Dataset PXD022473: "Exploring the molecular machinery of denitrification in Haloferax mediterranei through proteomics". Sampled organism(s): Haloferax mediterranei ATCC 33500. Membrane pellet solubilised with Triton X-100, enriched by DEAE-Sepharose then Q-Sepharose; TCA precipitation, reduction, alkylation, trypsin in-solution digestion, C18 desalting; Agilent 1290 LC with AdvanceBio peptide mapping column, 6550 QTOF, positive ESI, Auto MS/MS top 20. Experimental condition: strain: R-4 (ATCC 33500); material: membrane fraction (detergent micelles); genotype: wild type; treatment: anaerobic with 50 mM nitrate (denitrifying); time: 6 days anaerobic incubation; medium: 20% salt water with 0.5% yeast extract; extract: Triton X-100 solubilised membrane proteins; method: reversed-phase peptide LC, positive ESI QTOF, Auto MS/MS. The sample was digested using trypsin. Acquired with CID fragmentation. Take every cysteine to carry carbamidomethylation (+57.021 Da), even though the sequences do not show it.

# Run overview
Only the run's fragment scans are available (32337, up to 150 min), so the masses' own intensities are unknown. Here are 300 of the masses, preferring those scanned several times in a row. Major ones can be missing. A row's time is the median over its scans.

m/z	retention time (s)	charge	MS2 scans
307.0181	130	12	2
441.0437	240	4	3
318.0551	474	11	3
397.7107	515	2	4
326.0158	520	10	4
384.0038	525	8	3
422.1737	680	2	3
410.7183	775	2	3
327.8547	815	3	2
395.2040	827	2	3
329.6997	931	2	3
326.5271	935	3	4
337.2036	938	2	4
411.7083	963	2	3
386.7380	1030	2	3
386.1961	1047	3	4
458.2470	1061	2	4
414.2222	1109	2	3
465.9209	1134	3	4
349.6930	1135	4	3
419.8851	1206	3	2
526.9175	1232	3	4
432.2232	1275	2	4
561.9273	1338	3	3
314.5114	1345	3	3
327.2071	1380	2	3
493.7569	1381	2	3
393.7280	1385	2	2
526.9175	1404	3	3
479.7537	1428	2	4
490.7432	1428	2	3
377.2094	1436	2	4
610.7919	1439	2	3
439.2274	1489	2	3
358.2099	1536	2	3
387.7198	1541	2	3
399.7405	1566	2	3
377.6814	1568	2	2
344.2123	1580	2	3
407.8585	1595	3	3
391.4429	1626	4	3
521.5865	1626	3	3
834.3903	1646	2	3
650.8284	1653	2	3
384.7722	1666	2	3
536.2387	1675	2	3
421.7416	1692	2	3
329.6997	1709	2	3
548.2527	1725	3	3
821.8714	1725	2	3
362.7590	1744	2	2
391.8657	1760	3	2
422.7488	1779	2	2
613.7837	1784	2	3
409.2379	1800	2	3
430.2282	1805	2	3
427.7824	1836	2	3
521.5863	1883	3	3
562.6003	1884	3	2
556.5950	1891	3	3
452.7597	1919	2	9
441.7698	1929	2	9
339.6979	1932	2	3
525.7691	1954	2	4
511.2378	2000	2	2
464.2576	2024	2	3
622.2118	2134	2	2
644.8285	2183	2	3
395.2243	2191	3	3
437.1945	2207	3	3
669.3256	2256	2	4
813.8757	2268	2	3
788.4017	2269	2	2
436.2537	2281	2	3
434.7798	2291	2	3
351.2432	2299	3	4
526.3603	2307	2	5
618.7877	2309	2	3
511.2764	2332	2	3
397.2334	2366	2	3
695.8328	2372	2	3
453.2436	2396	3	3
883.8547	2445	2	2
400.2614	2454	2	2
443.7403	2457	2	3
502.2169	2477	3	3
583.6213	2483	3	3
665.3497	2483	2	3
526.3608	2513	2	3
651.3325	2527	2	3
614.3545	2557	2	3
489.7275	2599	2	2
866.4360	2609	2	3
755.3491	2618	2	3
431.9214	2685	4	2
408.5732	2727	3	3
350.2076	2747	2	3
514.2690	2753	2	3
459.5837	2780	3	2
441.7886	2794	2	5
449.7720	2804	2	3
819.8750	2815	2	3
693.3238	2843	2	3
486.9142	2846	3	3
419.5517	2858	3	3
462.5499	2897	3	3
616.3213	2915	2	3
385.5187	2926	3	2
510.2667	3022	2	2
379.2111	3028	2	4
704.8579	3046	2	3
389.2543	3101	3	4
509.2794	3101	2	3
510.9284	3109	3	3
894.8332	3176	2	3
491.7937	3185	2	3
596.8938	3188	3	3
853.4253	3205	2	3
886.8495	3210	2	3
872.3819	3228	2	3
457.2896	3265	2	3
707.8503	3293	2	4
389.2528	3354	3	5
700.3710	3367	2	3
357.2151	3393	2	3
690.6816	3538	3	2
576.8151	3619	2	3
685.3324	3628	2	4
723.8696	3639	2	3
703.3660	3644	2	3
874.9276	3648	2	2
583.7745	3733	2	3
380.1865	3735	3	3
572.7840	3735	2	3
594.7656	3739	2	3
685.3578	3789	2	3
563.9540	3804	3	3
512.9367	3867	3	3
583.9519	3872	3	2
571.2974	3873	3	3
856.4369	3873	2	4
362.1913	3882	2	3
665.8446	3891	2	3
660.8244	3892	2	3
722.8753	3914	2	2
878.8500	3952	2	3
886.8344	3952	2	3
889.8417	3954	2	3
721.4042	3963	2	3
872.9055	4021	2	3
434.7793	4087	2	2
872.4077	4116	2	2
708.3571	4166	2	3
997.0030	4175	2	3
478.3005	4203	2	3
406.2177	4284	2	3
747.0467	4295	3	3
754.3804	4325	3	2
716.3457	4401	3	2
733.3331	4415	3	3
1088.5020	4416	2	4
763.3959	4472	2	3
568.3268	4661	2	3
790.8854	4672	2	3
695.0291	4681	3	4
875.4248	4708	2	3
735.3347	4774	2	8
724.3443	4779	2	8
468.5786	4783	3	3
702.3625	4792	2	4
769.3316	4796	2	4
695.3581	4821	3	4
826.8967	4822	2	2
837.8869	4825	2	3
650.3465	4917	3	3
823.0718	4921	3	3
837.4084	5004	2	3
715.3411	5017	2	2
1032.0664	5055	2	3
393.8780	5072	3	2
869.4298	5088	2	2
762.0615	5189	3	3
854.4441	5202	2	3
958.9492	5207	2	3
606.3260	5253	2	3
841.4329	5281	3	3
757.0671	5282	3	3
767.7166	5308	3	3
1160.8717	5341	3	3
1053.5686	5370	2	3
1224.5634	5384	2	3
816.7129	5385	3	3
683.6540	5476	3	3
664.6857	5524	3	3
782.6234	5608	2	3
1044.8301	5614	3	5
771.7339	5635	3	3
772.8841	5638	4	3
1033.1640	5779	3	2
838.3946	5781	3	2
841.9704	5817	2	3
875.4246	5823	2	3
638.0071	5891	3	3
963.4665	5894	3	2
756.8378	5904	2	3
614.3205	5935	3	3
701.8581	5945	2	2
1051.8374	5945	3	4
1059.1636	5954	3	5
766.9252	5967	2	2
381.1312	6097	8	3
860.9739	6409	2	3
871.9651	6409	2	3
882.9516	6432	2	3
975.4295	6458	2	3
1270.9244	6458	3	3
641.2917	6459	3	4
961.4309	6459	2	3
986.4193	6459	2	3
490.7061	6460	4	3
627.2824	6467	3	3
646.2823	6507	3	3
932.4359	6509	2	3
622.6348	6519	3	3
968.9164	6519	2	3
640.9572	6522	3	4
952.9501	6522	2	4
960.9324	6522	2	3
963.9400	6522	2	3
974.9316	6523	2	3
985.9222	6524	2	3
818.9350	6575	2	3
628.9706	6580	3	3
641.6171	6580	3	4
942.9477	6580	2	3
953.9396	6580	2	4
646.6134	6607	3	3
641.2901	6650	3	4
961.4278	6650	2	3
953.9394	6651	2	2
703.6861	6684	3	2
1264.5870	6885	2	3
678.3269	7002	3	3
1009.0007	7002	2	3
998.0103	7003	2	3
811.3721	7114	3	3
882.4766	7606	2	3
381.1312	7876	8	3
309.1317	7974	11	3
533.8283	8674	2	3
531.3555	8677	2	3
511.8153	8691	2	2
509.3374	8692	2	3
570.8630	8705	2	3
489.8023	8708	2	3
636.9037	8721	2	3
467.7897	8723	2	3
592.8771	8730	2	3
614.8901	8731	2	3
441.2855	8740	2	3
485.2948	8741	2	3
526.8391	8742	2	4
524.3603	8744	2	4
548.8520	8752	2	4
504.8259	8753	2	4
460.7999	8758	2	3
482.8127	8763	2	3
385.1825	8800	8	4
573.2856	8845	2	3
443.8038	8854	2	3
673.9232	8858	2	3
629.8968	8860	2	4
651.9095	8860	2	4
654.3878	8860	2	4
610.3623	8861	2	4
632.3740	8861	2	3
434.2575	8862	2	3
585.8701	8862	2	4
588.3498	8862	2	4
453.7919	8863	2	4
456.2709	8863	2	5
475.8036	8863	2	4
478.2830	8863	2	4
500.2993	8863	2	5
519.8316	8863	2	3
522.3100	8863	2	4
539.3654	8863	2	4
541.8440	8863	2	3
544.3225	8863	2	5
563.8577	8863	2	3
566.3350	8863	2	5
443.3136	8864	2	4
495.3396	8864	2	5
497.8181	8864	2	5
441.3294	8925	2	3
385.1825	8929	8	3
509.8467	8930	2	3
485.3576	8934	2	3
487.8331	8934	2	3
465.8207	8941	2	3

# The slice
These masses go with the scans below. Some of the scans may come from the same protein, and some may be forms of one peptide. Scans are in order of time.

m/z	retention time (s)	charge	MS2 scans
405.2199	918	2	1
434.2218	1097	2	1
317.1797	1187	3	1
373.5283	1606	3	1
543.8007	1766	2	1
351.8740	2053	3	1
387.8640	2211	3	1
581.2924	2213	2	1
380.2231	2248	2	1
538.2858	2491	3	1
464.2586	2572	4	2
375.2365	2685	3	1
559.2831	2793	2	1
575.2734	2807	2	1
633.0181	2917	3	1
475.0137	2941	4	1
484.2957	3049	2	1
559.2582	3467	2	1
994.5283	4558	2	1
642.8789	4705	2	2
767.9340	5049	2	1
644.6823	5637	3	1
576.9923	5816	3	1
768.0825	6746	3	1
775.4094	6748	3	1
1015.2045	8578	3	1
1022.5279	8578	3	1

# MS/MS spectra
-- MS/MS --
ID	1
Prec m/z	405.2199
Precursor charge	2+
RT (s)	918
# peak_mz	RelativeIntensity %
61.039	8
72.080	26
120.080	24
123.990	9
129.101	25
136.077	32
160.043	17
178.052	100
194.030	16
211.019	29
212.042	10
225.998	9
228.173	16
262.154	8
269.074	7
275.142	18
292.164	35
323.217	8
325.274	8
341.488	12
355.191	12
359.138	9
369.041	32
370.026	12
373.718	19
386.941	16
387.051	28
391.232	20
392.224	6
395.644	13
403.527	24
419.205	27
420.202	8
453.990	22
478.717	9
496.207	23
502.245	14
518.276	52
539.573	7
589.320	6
Hits: unknown

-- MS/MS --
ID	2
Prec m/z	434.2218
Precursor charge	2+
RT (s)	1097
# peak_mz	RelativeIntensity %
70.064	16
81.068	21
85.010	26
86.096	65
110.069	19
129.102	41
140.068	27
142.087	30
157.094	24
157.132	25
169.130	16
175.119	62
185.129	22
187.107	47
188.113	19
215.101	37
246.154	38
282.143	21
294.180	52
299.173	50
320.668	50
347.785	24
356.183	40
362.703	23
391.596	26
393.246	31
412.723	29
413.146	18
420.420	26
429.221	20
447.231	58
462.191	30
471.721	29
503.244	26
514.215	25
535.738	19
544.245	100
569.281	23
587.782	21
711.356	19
Hits:
  [Carbamyl]-IAAAHDAR, probability 90%
From: Glutamate dehydrogenase (gdhA1, I3R6K7)
What each peak is: 175.119 y1 +R; 246.154 y2 +A; 569.281 y5 +AHD; 320.668 y6^2 +A; 711.356 y7 +A; 356.183 y7^2; 157.094 b1 +[Carbamyl]-I; 299.173 b3 +AA; 129.102 a1; 86.096 imm L/I; 110.069 imm H

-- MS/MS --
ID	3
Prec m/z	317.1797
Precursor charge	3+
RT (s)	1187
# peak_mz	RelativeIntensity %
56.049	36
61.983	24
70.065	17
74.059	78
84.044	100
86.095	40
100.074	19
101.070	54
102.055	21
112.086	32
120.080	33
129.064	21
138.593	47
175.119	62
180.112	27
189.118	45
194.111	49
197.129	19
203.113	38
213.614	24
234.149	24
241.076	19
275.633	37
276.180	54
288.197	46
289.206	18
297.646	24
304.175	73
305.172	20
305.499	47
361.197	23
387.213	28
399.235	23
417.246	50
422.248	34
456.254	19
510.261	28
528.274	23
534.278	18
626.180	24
Hits:
  RFTQEIR, probability 99%
From: Glutamate dehydrogenase (gdhA1, I3R6K7)
What each peak is: 175.119 y1 +R; 288.197 y2 +I; 417.246 y3 +E; 304.175 b2 +RF; 203.113 b3^2 +T; 399.235 y3-H2O; 528.274 y4-NH3; 387.213 b3-H2O; 194.111 b3-H2O^2; 276.180 a2; 74.059 imm T; 84.044 imm E-H2O; 86.095 imm L/I; 101.070 imm Q; 102.055 imm E; 112.086 imm R-NH3; 120.080 imm F

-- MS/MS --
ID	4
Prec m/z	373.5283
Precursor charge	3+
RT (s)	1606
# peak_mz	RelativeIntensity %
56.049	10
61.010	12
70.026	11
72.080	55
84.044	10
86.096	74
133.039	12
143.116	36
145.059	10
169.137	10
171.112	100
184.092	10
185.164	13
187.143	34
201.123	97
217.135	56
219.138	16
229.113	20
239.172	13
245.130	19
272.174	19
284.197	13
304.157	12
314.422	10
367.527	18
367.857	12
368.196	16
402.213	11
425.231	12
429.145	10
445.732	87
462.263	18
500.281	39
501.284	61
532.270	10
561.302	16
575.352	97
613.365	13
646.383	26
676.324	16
Hits:
  DLTLDEKER, probability 70%
From: Glutamate dehydrogenase (gdhA1, I3R6K7), if the peptide is right
What each peak is: 304.157 y2 +ER; 561.302 y4 +EK; 676.324 y5 +D; 445.732 y7^2 +TL; 425.231 b4-H2O; 201.123 a2; 367.527 precursor-H2O^3; 367.857 precursor-NH3^3; 84.044 imm E-H2O; 86.096 imm L/I

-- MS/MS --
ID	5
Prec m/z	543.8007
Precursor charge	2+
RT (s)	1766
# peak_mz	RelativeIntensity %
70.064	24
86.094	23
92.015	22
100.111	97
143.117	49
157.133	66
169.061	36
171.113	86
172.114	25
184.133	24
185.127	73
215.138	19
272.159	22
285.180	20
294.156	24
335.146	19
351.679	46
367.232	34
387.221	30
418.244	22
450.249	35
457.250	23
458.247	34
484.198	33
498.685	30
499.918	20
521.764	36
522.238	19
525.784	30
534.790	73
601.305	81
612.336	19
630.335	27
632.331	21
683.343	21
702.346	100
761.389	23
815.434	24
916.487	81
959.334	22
Hits:
  AVTLTGSGPAGR, probability 90%
From: Succinate-semialdehyde dehydrogenase (gabD, I3RAA8)
What each peak is: 457.250 y5; 601.305 y7 +GS; 702.346 y8 +T; 351.679 y8^2; 815.434 y9 +L; 916.487 y10 +T; 171.113 b2 +AV; 272.159 b3 +T; 630.335 b7; 367.232 b4-H2O; 612.336 b7-H2O; 143.117 a2; 534.790 precursor-H2O^2; 215.138 int(TL); 70.064 imm P; 86.094 imm L/I

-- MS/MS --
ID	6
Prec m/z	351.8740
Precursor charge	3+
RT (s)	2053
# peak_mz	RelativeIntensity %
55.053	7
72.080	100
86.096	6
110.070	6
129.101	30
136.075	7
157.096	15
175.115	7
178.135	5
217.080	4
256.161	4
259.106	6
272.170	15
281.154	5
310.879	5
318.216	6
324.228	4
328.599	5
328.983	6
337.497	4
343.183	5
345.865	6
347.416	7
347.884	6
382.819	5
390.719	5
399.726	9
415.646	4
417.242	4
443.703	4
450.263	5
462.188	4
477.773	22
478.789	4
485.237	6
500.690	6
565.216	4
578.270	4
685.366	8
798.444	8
Hits:
  VGVLSLHNSK, probability 90%
From: 30S ribosomal protein S6--L-glutamate ligase (HFX_2828, I3R8E0)
What each peak is: 685.366 y6; 343.183 y6^2; 798.444 y7 +L; 399.726 y7^2; 477.773 y9^2 +GV; 157.096 b2 +VG; 256.161 b3 +V; 390.719 y7-H2O^2; 129.101 a2; 345.865 precursor-H2O^3; 72.080 imm V; 86.096 imm L/I; 110.070 imm H

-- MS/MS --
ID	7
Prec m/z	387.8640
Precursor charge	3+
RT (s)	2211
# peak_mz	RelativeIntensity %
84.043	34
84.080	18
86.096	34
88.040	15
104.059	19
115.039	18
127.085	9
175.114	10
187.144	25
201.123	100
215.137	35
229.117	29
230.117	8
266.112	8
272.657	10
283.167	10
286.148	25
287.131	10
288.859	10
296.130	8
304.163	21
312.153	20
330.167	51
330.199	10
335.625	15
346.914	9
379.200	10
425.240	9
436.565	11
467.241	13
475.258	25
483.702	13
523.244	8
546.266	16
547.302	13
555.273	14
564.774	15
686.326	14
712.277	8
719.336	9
Hits:
  DLTLDEK[Carbamyl]ER, probability 90%
From: Glutamate dehydrogenase (gdhA1, I3R6K7)
What each peak is: 304.163 y2 +ER; 475.258 y3 +K[Carbamyl]; 719.336 y5 +DE; 467.241 y7^2 +TL; 229.117 b2 +DL; 330.167 b3 +T; 286.148 y2-H2O; 287.131 y2-NH3; 312.153 b3-H2O; 425.240 b4-H2O; 88.040 a1; 201.123 a2; 84.043 imm E-H2O; 86.096 imm L/I

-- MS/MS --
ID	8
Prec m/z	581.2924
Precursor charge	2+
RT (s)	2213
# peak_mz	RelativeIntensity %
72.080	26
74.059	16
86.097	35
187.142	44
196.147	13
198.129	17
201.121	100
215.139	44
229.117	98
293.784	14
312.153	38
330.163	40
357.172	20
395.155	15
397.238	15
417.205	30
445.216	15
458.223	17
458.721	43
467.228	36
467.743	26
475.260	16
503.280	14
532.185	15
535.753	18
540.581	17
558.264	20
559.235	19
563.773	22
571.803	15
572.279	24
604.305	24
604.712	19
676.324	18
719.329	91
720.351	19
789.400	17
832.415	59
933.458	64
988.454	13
The same neutral mass as scan 7, in a different charge state and at about the same time. The peaks in common include that scan's b2, b3, y3 and y5.
Hits:
  DLTLDEK[Carbamyl]ER, probability 85%
From: Glutamate dehydrogenase (gdhA1, I3R6K7)
What each peak is: 475.260 y3 +K[Carbamyl]ER; 604.305 y4 +E; 719.329 y5 +D; 832.415 y6 +L; 933.458 y7 +T; 467.228 y7^2; 229.117 b2 +DL; 330.163 b3 +T; 458.223 y7-H2O^2; 458.721 y7-NH3^2; 312.153 b3-H2O; 201.121 a2; 572.279 precursor-H2O^2; 187.142 int(LT-CO); 215.139 int(LT); 74.059 imm T; 86.097 imm L/I

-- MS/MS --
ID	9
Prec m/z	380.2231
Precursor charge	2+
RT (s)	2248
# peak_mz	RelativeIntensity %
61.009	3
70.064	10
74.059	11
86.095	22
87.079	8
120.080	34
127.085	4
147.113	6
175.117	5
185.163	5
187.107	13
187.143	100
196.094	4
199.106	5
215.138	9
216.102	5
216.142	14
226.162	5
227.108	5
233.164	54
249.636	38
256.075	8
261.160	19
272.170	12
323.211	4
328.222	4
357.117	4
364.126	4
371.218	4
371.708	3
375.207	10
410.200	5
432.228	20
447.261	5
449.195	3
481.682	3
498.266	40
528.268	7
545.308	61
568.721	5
Hits:
  TIIGPMK, probability 90%
From: Glutamate dehydrogenase (gdhA1, I3R6K7)
What each peak is: 147.113 y1 +K; 375.207 y3 +PM; 432.228 y4 +G; 545.308 y5 +I; 215.138 b2 +TI; 328.222 b3 +I; 187.143 a2; 371.218 precursor-H2O^2; 371.708 precursor-NH3^2; 70.064 imm P; 74.059 imm T; 86.095 imm L/I

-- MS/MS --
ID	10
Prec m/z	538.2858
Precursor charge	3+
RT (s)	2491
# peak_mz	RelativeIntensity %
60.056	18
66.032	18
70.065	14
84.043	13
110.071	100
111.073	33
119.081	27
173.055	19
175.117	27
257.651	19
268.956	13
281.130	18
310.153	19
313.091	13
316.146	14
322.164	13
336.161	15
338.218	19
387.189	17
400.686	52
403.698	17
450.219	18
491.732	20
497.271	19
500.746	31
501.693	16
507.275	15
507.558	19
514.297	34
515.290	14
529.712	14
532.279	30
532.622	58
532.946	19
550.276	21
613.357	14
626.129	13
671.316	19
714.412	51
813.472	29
Hits:
  HPEAVHEVTVPIER, probability 90%
From: Glutamate dehydrogenase (gdhA1, I3R6K7)
What each peak is: 175.117 y1 +R; 514.297 y4 +PIE; 257.651 y4^2; 613.357 y5 +V; 714.412 y6 +T; 813.472 y7 +V; 671.316 b6; 336.161 b6^2; 400.686 b7^2 +E; 450.219 b8^2 +V; 500.746 b9^2 +T; 550.276 b10^2 +V; 497.271 y4-NH3; 491.732 b9-H2O^2; 532.279 precursor-H2O^3; 70.065 imm P; 84.043 imm E-H2O; 110.071 imm H

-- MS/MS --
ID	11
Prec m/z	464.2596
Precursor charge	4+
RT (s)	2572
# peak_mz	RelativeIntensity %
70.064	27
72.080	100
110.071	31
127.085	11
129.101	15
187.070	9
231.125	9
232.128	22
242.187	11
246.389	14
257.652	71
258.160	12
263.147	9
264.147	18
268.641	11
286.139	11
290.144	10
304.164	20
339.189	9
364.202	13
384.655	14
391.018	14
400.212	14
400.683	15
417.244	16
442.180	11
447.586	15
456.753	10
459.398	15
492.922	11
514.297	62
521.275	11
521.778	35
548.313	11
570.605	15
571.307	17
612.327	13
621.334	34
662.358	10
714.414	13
Relative to scan 10, this peptide measures about 241.17 Da heavier. Shared peaks include that scan's y4, y4^2 and y6. Shifted by that mass, divided by the ion's charge: that scan's b6^2 to 456.753 (b8^2 here), b7^2 to 521.275 (b9^2 here), b9^2 to 621.334 (b11^2 here).
Hits:
  LKHPEAVHEVTVPIER, probability 99%
From: Glutamate dehydrogenase (gdhA1, I3R6K7)
What each peak is: 304.164 y2 +ER; 417.244 y3 +I; 514.297 y4 +P; 257.652 y4^2; 714.414 y6 +TV; 242.187 b2 +LK; 127.085 b3^3 +H; 456.753 b8^2; 521.275 b9^2 +E; 621.334 b11^2 +VT; 447.586 b12^3 +V; 612.327 b11-H2O^2; 662.358 b12-NH3^2; 70.064 imm P; 72.080 imm V; 110.071 imm H

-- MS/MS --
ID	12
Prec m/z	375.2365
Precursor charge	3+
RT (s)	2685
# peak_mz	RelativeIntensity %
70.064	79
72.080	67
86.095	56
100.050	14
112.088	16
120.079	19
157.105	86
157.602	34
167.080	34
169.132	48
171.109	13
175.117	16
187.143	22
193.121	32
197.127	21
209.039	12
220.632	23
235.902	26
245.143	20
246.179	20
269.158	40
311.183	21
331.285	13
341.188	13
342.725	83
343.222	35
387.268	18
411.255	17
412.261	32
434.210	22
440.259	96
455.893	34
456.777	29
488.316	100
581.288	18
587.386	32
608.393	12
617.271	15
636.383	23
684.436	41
Hits:
  RSPVPVTIVR, probability 99%
From: Universal stress protein (usp24, I3R749)
What each peak is: 175.117 y1 +R; 387.268 y3 +IV; 488.316 y4 +T; 587.386 y5 +V; 684.436 y6 +P; 342.725 y6^2; 341.188 b3 +RSP; 440.259 b4 +V; 220.632 b4^2; 269.158 b5^2 +P; 636.383 b6 +V; 412.261 a4; 169.132 int(PV-CO); 197.127 int(PV); 411.255 int(PVTI); 70.064 imm P; 72.080 imm V; 86.095 imm L/I; 112.088 imm R-NH3

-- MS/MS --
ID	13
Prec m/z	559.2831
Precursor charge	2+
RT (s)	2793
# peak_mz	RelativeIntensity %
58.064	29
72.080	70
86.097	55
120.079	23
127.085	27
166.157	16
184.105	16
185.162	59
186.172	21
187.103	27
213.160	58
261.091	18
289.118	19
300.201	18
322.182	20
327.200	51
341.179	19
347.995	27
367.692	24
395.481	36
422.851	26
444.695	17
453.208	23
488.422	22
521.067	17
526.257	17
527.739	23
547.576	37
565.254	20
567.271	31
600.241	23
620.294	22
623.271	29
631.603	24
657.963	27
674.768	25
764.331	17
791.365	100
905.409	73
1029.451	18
Hits:
  VINPADADFR, probability 90%
From: Universal stress protein (usp24, I3R749)
What each peak is: 322.182 y2 +FR; 623.271 y5 +DAD; 791.365 y7 +PA; 905.409 y8 +N; 453.208 y8^2; 213.160 b2 +VI; 327.200 b3 +N; 444.695 y8-NH3^2; 185.162 a2; 72.080 imm V; 86.097 imm L/I; 120.079 imm F

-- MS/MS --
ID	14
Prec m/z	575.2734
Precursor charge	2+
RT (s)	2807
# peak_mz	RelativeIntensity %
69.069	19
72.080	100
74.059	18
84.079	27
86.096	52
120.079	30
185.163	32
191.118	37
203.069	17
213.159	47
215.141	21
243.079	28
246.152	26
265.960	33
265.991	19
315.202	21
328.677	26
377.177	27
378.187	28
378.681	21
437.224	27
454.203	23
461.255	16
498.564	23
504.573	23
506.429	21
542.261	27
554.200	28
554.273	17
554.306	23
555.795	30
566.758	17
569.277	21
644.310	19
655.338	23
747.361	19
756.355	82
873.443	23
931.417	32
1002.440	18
Hits:
  FAASEWPDAR, probability 35%
From: Universal stress protein (usp24, I3R749), if the peptide is right
What each peak is: 246.152 y2 +AR; 644.310 y5 +WPD; 931.417 y8 +ASE; 377.177 b4; 191.118 a2; 566.758 precursor-NH3^2; 120.079 imm F

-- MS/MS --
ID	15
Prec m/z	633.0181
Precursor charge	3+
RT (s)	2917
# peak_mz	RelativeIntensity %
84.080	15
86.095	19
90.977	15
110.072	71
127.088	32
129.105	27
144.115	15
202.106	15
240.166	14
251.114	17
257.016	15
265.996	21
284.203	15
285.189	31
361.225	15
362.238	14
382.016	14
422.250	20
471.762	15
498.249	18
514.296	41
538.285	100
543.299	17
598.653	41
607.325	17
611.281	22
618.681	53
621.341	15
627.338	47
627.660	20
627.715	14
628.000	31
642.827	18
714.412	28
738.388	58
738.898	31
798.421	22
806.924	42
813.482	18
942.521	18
Hits:
  LK[Carbamyl]HPEAVHEVTVPIER, probability 35%
From: Glutamate dehydrogenase (gdhA1, I3R6K7), if the peptide is right
What each peak is: 514.296 y4; 714.412 y6 +TV; 813.482 y7 +V; 942.521 y8 +E; 471.762 y8^2; 738.388 y13^2; 806.924 y14^2 +H; 538.285 y14^3; 285.189 b2 +LK[Carbamyl]; 422.250 b3 +H; 642.827 b11^2; 798.421 y14-NH3^2; 627.338 precursor-NH3^3; 86.095 imm L/I; 110.072 imm H

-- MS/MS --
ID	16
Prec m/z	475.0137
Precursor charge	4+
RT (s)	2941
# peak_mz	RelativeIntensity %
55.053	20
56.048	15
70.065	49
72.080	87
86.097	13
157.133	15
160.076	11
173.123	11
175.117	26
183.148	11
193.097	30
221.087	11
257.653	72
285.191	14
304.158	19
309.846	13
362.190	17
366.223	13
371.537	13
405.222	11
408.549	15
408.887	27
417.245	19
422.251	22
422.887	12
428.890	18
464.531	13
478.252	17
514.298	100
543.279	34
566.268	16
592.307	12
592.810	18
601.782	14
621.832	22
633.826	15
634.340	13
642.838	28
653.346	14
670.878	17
Against scan 11, the neutral mass is about 43.02 Da heavier. Shared peaks include that scan's y2, y3, y4 and y4^2. Shifted by that mass, divided by the ion's charge: scan 11's b8^2 to 478.252, b11^2 to 642.838.
Hits:
  [Carbamyl]-LKHPEAVHEVTVPIER, probability 55%
  LK[Carbamyl]HPEAVHEVTVPIER, probability 30%
Same sequence; the site is what is uncertain.
From: Glutamate dehydrogenase (gdhA1, I3R6K7)
What each peak is for the leading candidate: 175.117 y1 +R; 304.158 y2 +E; 417.245 y3 +I; 514.298 y4 +P; 257.653 y4^2; 285.191 b2 +[Carbamyl]-LK; 422.251 b3 +H; 478.252 b8^2; 362.190 b9^3 +E; 592.307 b10^2 +V; 642.838 b11^2 +T; 428.890 b11^3; 405.222 b3-NH3; 633.826 b11-H2O^2; 70.065 imm P; 72.080 imm V; 86.097 imm L/I

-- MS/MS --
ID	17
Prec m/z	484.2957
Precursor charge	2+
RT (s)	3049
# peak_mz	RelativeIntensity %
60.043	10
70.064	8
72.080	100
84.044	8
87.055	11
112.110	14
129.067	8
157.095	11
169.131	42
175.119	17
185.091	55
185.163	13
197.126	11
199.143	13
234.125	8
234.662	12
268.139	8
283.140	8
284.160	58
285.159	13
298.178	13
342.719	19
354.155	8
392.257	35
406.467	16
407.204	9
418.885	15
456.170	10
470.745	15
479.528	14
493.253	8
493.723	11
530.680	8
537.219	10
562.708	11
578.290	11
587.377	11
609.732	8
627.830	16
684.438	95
Against scan 12, this peptide measures about 156.11 Da lighter. The peaks in common include that scan's y1, y5, y6 and y6^2.
Hits:
  SPVPVTIVR, probability 90%
From: Universal stress protein (usp24, I3R749)
What each peak is: 175.119 y1 +R; 587.377 y5; 684.438 y6 +P; 342.719 y6^2; 392.257 y7^2 +V; 185.091 b2 +SP; 284.160 b3 +V; 60.043 a1; 157.095 a2; 197.126 int(PV); 298.178 int(PVT); 70.064 imm P; 72.080 imm V

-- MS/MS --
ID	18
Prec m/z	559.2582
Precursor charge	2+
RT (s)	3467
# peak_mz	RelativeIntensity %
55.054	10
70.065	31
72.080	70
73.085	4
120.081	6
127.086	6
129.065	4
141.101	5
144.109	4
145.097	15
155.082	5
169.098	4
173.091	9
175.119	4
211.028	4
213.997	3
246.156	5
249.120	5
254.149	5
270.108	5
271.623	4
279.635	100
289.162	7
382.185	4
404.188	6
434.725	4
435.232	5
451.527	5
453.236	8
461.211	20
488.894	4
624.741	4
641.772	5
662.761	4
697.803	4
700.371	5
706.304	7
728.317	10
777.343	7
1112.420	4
Hits: not identified

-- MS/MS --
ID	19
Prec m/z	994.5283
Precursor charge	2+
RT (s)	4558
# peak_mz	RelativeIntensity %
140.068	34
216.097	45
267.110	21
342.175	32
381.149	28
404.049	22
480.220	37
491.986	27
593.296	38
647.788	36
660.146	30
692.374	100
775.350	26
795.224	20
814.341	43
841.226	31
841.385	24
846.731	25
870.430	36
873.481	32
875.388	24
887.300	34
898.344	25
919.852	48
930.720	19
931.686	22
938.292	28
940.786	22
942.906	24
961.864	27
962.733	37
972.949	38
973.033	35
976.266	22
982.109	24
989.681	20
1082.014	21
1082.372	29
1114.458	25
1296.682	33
Hits: no confident match

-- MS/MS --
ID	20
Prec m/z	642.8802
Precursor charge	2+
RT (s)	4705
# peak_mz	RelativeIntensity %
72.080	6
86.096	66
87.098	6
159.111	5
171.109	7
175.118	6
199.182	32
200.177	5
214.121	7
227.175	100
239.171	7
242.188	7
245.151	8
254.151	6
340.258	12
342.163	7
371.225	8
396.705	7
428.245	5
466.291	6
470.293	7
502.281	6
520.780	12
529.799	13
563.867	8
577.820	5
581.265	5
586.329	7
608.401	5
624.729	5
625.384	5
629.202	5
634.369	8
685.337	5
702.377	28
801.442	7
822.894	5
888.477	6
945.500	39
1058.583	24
Hits:
  ILLGSVAEEVVR, probability 99%
From: Universal stress protein (usp24, I3R749)
What each peak is: 175.118 y1 +R; 702.377 y6; 801.442 y7 +V; 888.477 y8 +S; 945.500 y9 +G; 1058.583 y10 +L; 529.799 y10^2; 586.329 y11^2 +L; 227.175 b2 +IL; 340.258 b3 +L; 577.820 y11-NH3^2; 199.182 a2; 634.369 precursor-NH3^2; 371.225 int(LLGS); 72.080 imm V; 86.096 imm L/I; 87.098 imm L/I 13C

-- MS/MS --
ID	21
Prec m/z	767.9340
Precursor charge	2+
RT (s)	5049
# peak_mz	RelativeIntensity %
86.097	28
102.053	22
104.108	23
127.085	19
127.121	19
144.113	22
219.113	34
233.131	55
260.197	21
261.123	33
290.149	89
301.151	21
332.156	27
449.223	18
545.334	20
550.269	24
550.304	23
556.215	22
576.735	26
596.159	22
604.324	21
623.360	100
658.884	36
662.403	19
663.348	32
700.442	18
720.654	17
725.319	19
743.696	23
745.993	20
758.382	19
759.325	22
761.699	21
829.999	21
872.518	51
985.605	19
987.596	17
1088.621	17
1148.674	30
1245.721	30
Hits:
  FAAPYITAGNVGLLK, probability 99%
From: Succinate-semialdehyde dehydrogenase (gabD, I3RAA8)
What each peak is: 260.197 y2 +LK; 700.442 y7; 872.518 y9 +TA; 985.605 y10 +I; 1148.674 y11 +Y; 1245.721 y12 +P; 623.360 y12^2; 658.884 y13^2 +A; 219.113 b2 +FA; 290.149 b3 +A; 550.269 b5 +PY; 663.348 b6 +I; 233.131 int(PY-CO); 261.123 int(PY); 86.097 imm L/I

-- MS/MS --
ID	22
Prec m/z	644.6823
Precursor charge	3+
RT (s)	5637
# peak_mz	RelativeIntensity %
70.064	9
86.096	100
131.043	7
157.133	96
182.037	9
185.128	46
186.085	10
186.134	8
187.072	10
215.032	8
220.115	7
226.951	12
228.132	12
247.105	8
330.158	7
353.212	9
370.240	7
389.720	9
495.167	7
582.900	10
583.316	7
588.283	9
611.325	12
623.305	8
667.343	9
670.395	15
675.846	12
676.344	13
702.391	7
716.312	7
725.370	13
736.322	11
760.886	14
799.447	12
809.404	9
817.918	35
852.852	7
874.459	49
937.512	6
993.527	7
Hits:
  AILNAVEDLGHEPVWLR, probability 99%
From: 30S ribosomal protein S6--L-glutamate ligase (HFX_2828, I3R8E0)
What each peak is: 670.395 y5; 799.447 y6 +E; 993.527 y8 +GH; 611.325 y10^2 +DL; 675.846 y11^2 +E; 725.370 y12^2 +V; 760.886 y13^2 +A; 817.918 y14^2 +N; 874.459 y15^2 +L; 185.128 b2 +AI; 667.343 y11-NH3^2; 809.404 b8-NH3; 623.305 b12-NH3^2; 157.133 a2; 228.132 int(LN); 70.064 imm P; 86.096 imm L/I; 676.344 y11^2 13C

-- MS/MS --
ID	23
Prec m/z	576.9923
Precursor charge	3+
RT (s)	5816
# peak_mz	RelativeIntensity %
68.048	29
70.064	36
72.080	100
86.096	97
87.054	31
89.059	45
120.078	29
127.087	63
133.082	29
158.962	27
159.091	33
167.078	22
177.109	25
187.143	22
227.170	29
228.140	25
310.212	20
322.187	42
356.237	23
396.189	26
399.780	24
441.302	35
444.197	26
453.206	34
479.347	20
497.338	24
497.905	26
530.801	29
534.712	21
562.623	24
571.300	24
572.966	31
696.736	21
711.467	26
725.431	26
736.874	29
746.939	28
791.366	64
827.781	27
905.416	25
Hits: no confident match

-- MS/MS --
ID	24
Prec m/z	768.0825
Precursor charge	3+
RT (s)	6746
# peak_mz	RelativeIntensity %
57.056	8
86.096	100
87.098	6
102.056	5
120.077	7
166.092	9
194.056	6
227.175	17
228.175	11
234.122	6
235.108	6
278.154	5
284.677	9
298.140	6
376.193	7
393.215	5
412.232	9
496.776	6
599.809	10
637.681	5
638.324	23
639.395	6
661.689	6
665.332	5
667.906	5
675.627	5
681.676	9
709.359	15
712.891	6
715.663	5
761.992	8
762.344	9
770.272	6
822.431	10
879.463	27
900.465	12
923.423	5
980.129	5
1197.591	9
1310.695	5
Hits:
  LLLSNTEEPAELLGLATTFNR, probability 90%
From: 30S ribosomal protein S6--L-glutamate ligase (HFX_2828, I3R8E0)
What each peak is: 638.324 y5; 709.359 y6 +A; 822.431 y7 +L; 879.463 y8 +G; 496.776 y9^2 +L; 227.175 b2 +LL; 900.465 b8; 1197.591 b11 +PAE; 1310.695 b12 +L; 298.140 int(EPA); 86.096 imm L/I; 102.056 imm E; 120.077 imm F; 87.098 imm L/I 13C

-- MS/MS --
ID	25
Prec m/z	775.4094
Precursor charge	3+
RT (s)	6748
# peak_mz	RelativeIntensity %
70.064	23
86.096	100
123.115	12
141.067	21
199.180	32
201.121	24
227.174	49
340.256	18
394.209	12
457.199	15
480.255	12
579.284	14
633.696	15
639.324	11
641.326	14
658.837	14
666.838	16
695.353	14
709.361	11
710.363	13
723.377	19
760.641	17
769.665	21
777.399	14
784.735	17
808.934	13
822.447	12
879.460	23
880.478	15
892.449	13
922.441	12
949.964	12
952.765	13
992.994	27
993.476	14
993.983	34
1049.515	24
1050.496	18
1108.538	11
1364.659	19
Hits:
  LLLSNTEEPAELLGLATTFNR with a sodium ion in place of a proton (+21.982 Da) (unlocalised), probability 40%
From: 30S ribosomal protein S6--L-glutamate ligase (HFX_2828, I3R8E0), if the peptide is right
What each peak is: 709.361 y6; 822.447 y7 +L; 879.460 y8 +G; 777.399 y14^2; 892.449 y16^2 +TE; 992.994 y18^2 +SN; 1049.515 y19^2 +L; 227.174 b2 +LL; 340.256 b3 +L; 922.441 b8; 199.180 a2; 201.121 int(LS); 70.064 imm P; 86.096 imm L/I

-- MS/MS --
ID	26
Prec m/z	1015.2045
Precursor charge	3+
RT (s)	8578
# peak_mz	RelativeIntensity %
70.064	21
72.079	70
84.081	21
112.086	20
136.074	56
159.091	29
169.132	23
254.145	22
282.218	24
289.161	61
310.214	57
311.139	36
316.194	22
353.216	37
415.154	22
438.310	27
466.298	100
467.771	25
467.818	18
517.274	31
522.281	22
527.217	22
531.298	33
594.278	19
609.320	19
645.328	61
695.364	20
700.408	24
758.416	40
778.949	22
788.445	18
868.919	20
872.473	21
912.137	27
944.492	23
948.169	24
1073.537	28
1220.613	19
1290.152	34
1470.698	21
Hits:
  GVPVIPDILANAGGVTVSYFEWLQDINR, probability 90%
From: Glutamate dehydrogenase (gdhA1, I3R6K7)
What each peak is: 289.161 y2 +NR; 517.274 y4 +DI; 645.328 y5 +Q; 758.416 y6 +L; 944.492 y7 +W; 1073.537 y8 +E; 1220.613 y9 +F; 1470.698 y11 +SY; 254.145 b3 +GVP; 353.216 b4 +V; 466.298 b5 +I; 310.214 int(PVI); 311.139 int(YF); 70.064 imm P; 72.079 imm V; 112.086 imm R-NH3; 136.074 imm Y; 159.091 imm W

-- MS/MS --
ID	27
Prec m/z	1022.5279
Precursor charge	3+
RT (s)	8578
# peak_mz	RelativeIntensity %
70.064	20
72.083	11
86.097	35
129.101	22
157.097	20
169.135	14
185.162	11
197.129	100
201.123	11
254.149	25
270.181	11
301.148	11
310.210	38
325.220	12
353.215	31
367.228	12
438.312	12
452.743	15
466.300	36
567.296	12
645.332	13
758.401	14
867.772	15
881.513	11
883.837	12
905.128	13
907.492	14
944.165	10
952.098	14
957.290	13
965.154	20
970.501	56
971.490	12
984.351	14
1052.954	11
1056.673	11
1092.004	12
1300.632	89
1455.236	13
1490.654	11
Hits:
  GVPVIPDILANAGGVTVSYFEWLQDINR plus a sodium ion in place of a proton (+21.982 Da), site not determined, probability 40%
From: Glutamate dehydrogenase (gdhA1, I3R6K7), if the peptide is right
What each peak is: 645.332 y5; 758.401 y6 +L; 1300.632 y23^2; 1455.236 y26^2 +PVI; 157.097 b2 +GV; 254.149 b3 +P; 353.215 b4 +V; 466.300 b5 +I; 129.101 a2; 325.220 a4; 310.210 int(PVI); 70.064 imm P; 86.097 imm L/I

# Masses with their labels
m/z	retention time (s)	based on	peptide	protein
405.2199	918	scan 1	unassigned	-
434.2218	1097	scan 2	[Carbamyl]-IAAAHDAR	gdhA1
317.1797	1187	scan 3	RFTQEIR	gdhA1
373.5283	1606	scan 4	DLTLDEKER (uncertain)	gdhA1, if the peptide is right
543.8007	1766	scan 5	AVTLTGSGPAGR	gabD
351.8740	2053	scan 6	VGVLSLHNSK	30S ribosomal protein S6--L-glutamate ligase (I3R8E0)
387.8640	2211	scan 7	DLTLDEK[Carbamyl]ER	gdhA1
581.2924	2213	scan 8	DLTLDEK[Carbamyl]ER	gdhA1
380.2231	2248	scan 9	TIIGPMK	gdhA1
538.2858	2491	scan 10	HPEAVHEVTVPIER	gdhA1
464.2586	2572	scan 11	LKHPEAVHEVTVPIER	gdhA1
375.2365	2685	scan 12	RSPVPVTIVR	usp24
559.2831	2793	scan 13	VINPADADFR	usp24
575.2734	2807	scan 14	FAASEWPDAR (only a guess)	usp24, if the peptide is right
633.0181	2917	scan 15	LK[Carbamyl]HPEAVHEVTVPIER (only a guess)	gdhA1, if the peptide is right
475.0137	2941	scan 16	[Carbamyl]-LKHPEAVHEVTVPIER (site uncertain)	gdhA1
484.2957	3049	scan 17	SPVPVTIVR	usp24
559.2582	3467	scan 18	unassigned	-
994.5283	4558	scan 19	unassigned	-
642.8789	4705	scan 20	ILLGSVAEEVVR	usp24
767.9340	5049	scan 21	FAAPYITAGNVGLLK	gabD
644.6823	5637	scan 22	AILNAVEDLGHEPVWLR	30S ribosomal protein S6--L-glutamate ligase (I3R8E0)
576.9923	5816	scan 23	unassigned	-
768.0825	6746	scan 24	LLLSNTEEPAELLGLATTFNR	30S ribosomal protein S6--L-glutamate ligase (I3R8E0)
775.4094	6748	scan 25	LLLSNTEEPAELLGLATTFNR, carrying a sodium ion in place of a proton (+21.982 Da) at an undetermined site (only a guess)	30S ribosomal protein S6--L-glutamate ligase (I3R8E0), if the peptide is right
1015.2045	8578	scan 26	GVPVIPDILANAGGVTVSYFEWLQDINR	gdhA1
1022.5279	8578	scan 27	GVPVIPDILANAGGVTVSYFEWLQDINR + a sodium ion in place of a proton (+21.982 Da) (site open) (only a guess)	gdhA1, if the peptide is right

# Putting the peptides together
- Scans 2, 3, 7, 8, 9, 10, 11, 16 and 26: 7 peptides of Glutamate dehydrogenase (gdhA1, I3R6K7). These scans cover residues 55-70, 138-146, 150-163, 355-382 and 428-435 of its 439 residues. Scans 4, 15 and 27 may belong here too.
- Scans 5 and 21: 2 peptides of Succinate-semialdehyde dehydrogenase (gabD, I3RAA8). These scans cover residues 139-153 and 200-211 of its 453 residues.
- Scans 6, 22 and 24: 3 peptides of 30S ribosomal protein S6--L-glutamate ligase (HFX_2828, I3R8E0). These scans cover residues 10-19, 23-39 and 65-85 of its 452 residues. Scan 25 may belong here too.
- Scans 12, 13, 17 and 20: 4 peptides of Universal stress protein (usp24, I3R749). These scans cover residues 36-45 and 120-141 of its 141 residues. Scan 14 may belong here too.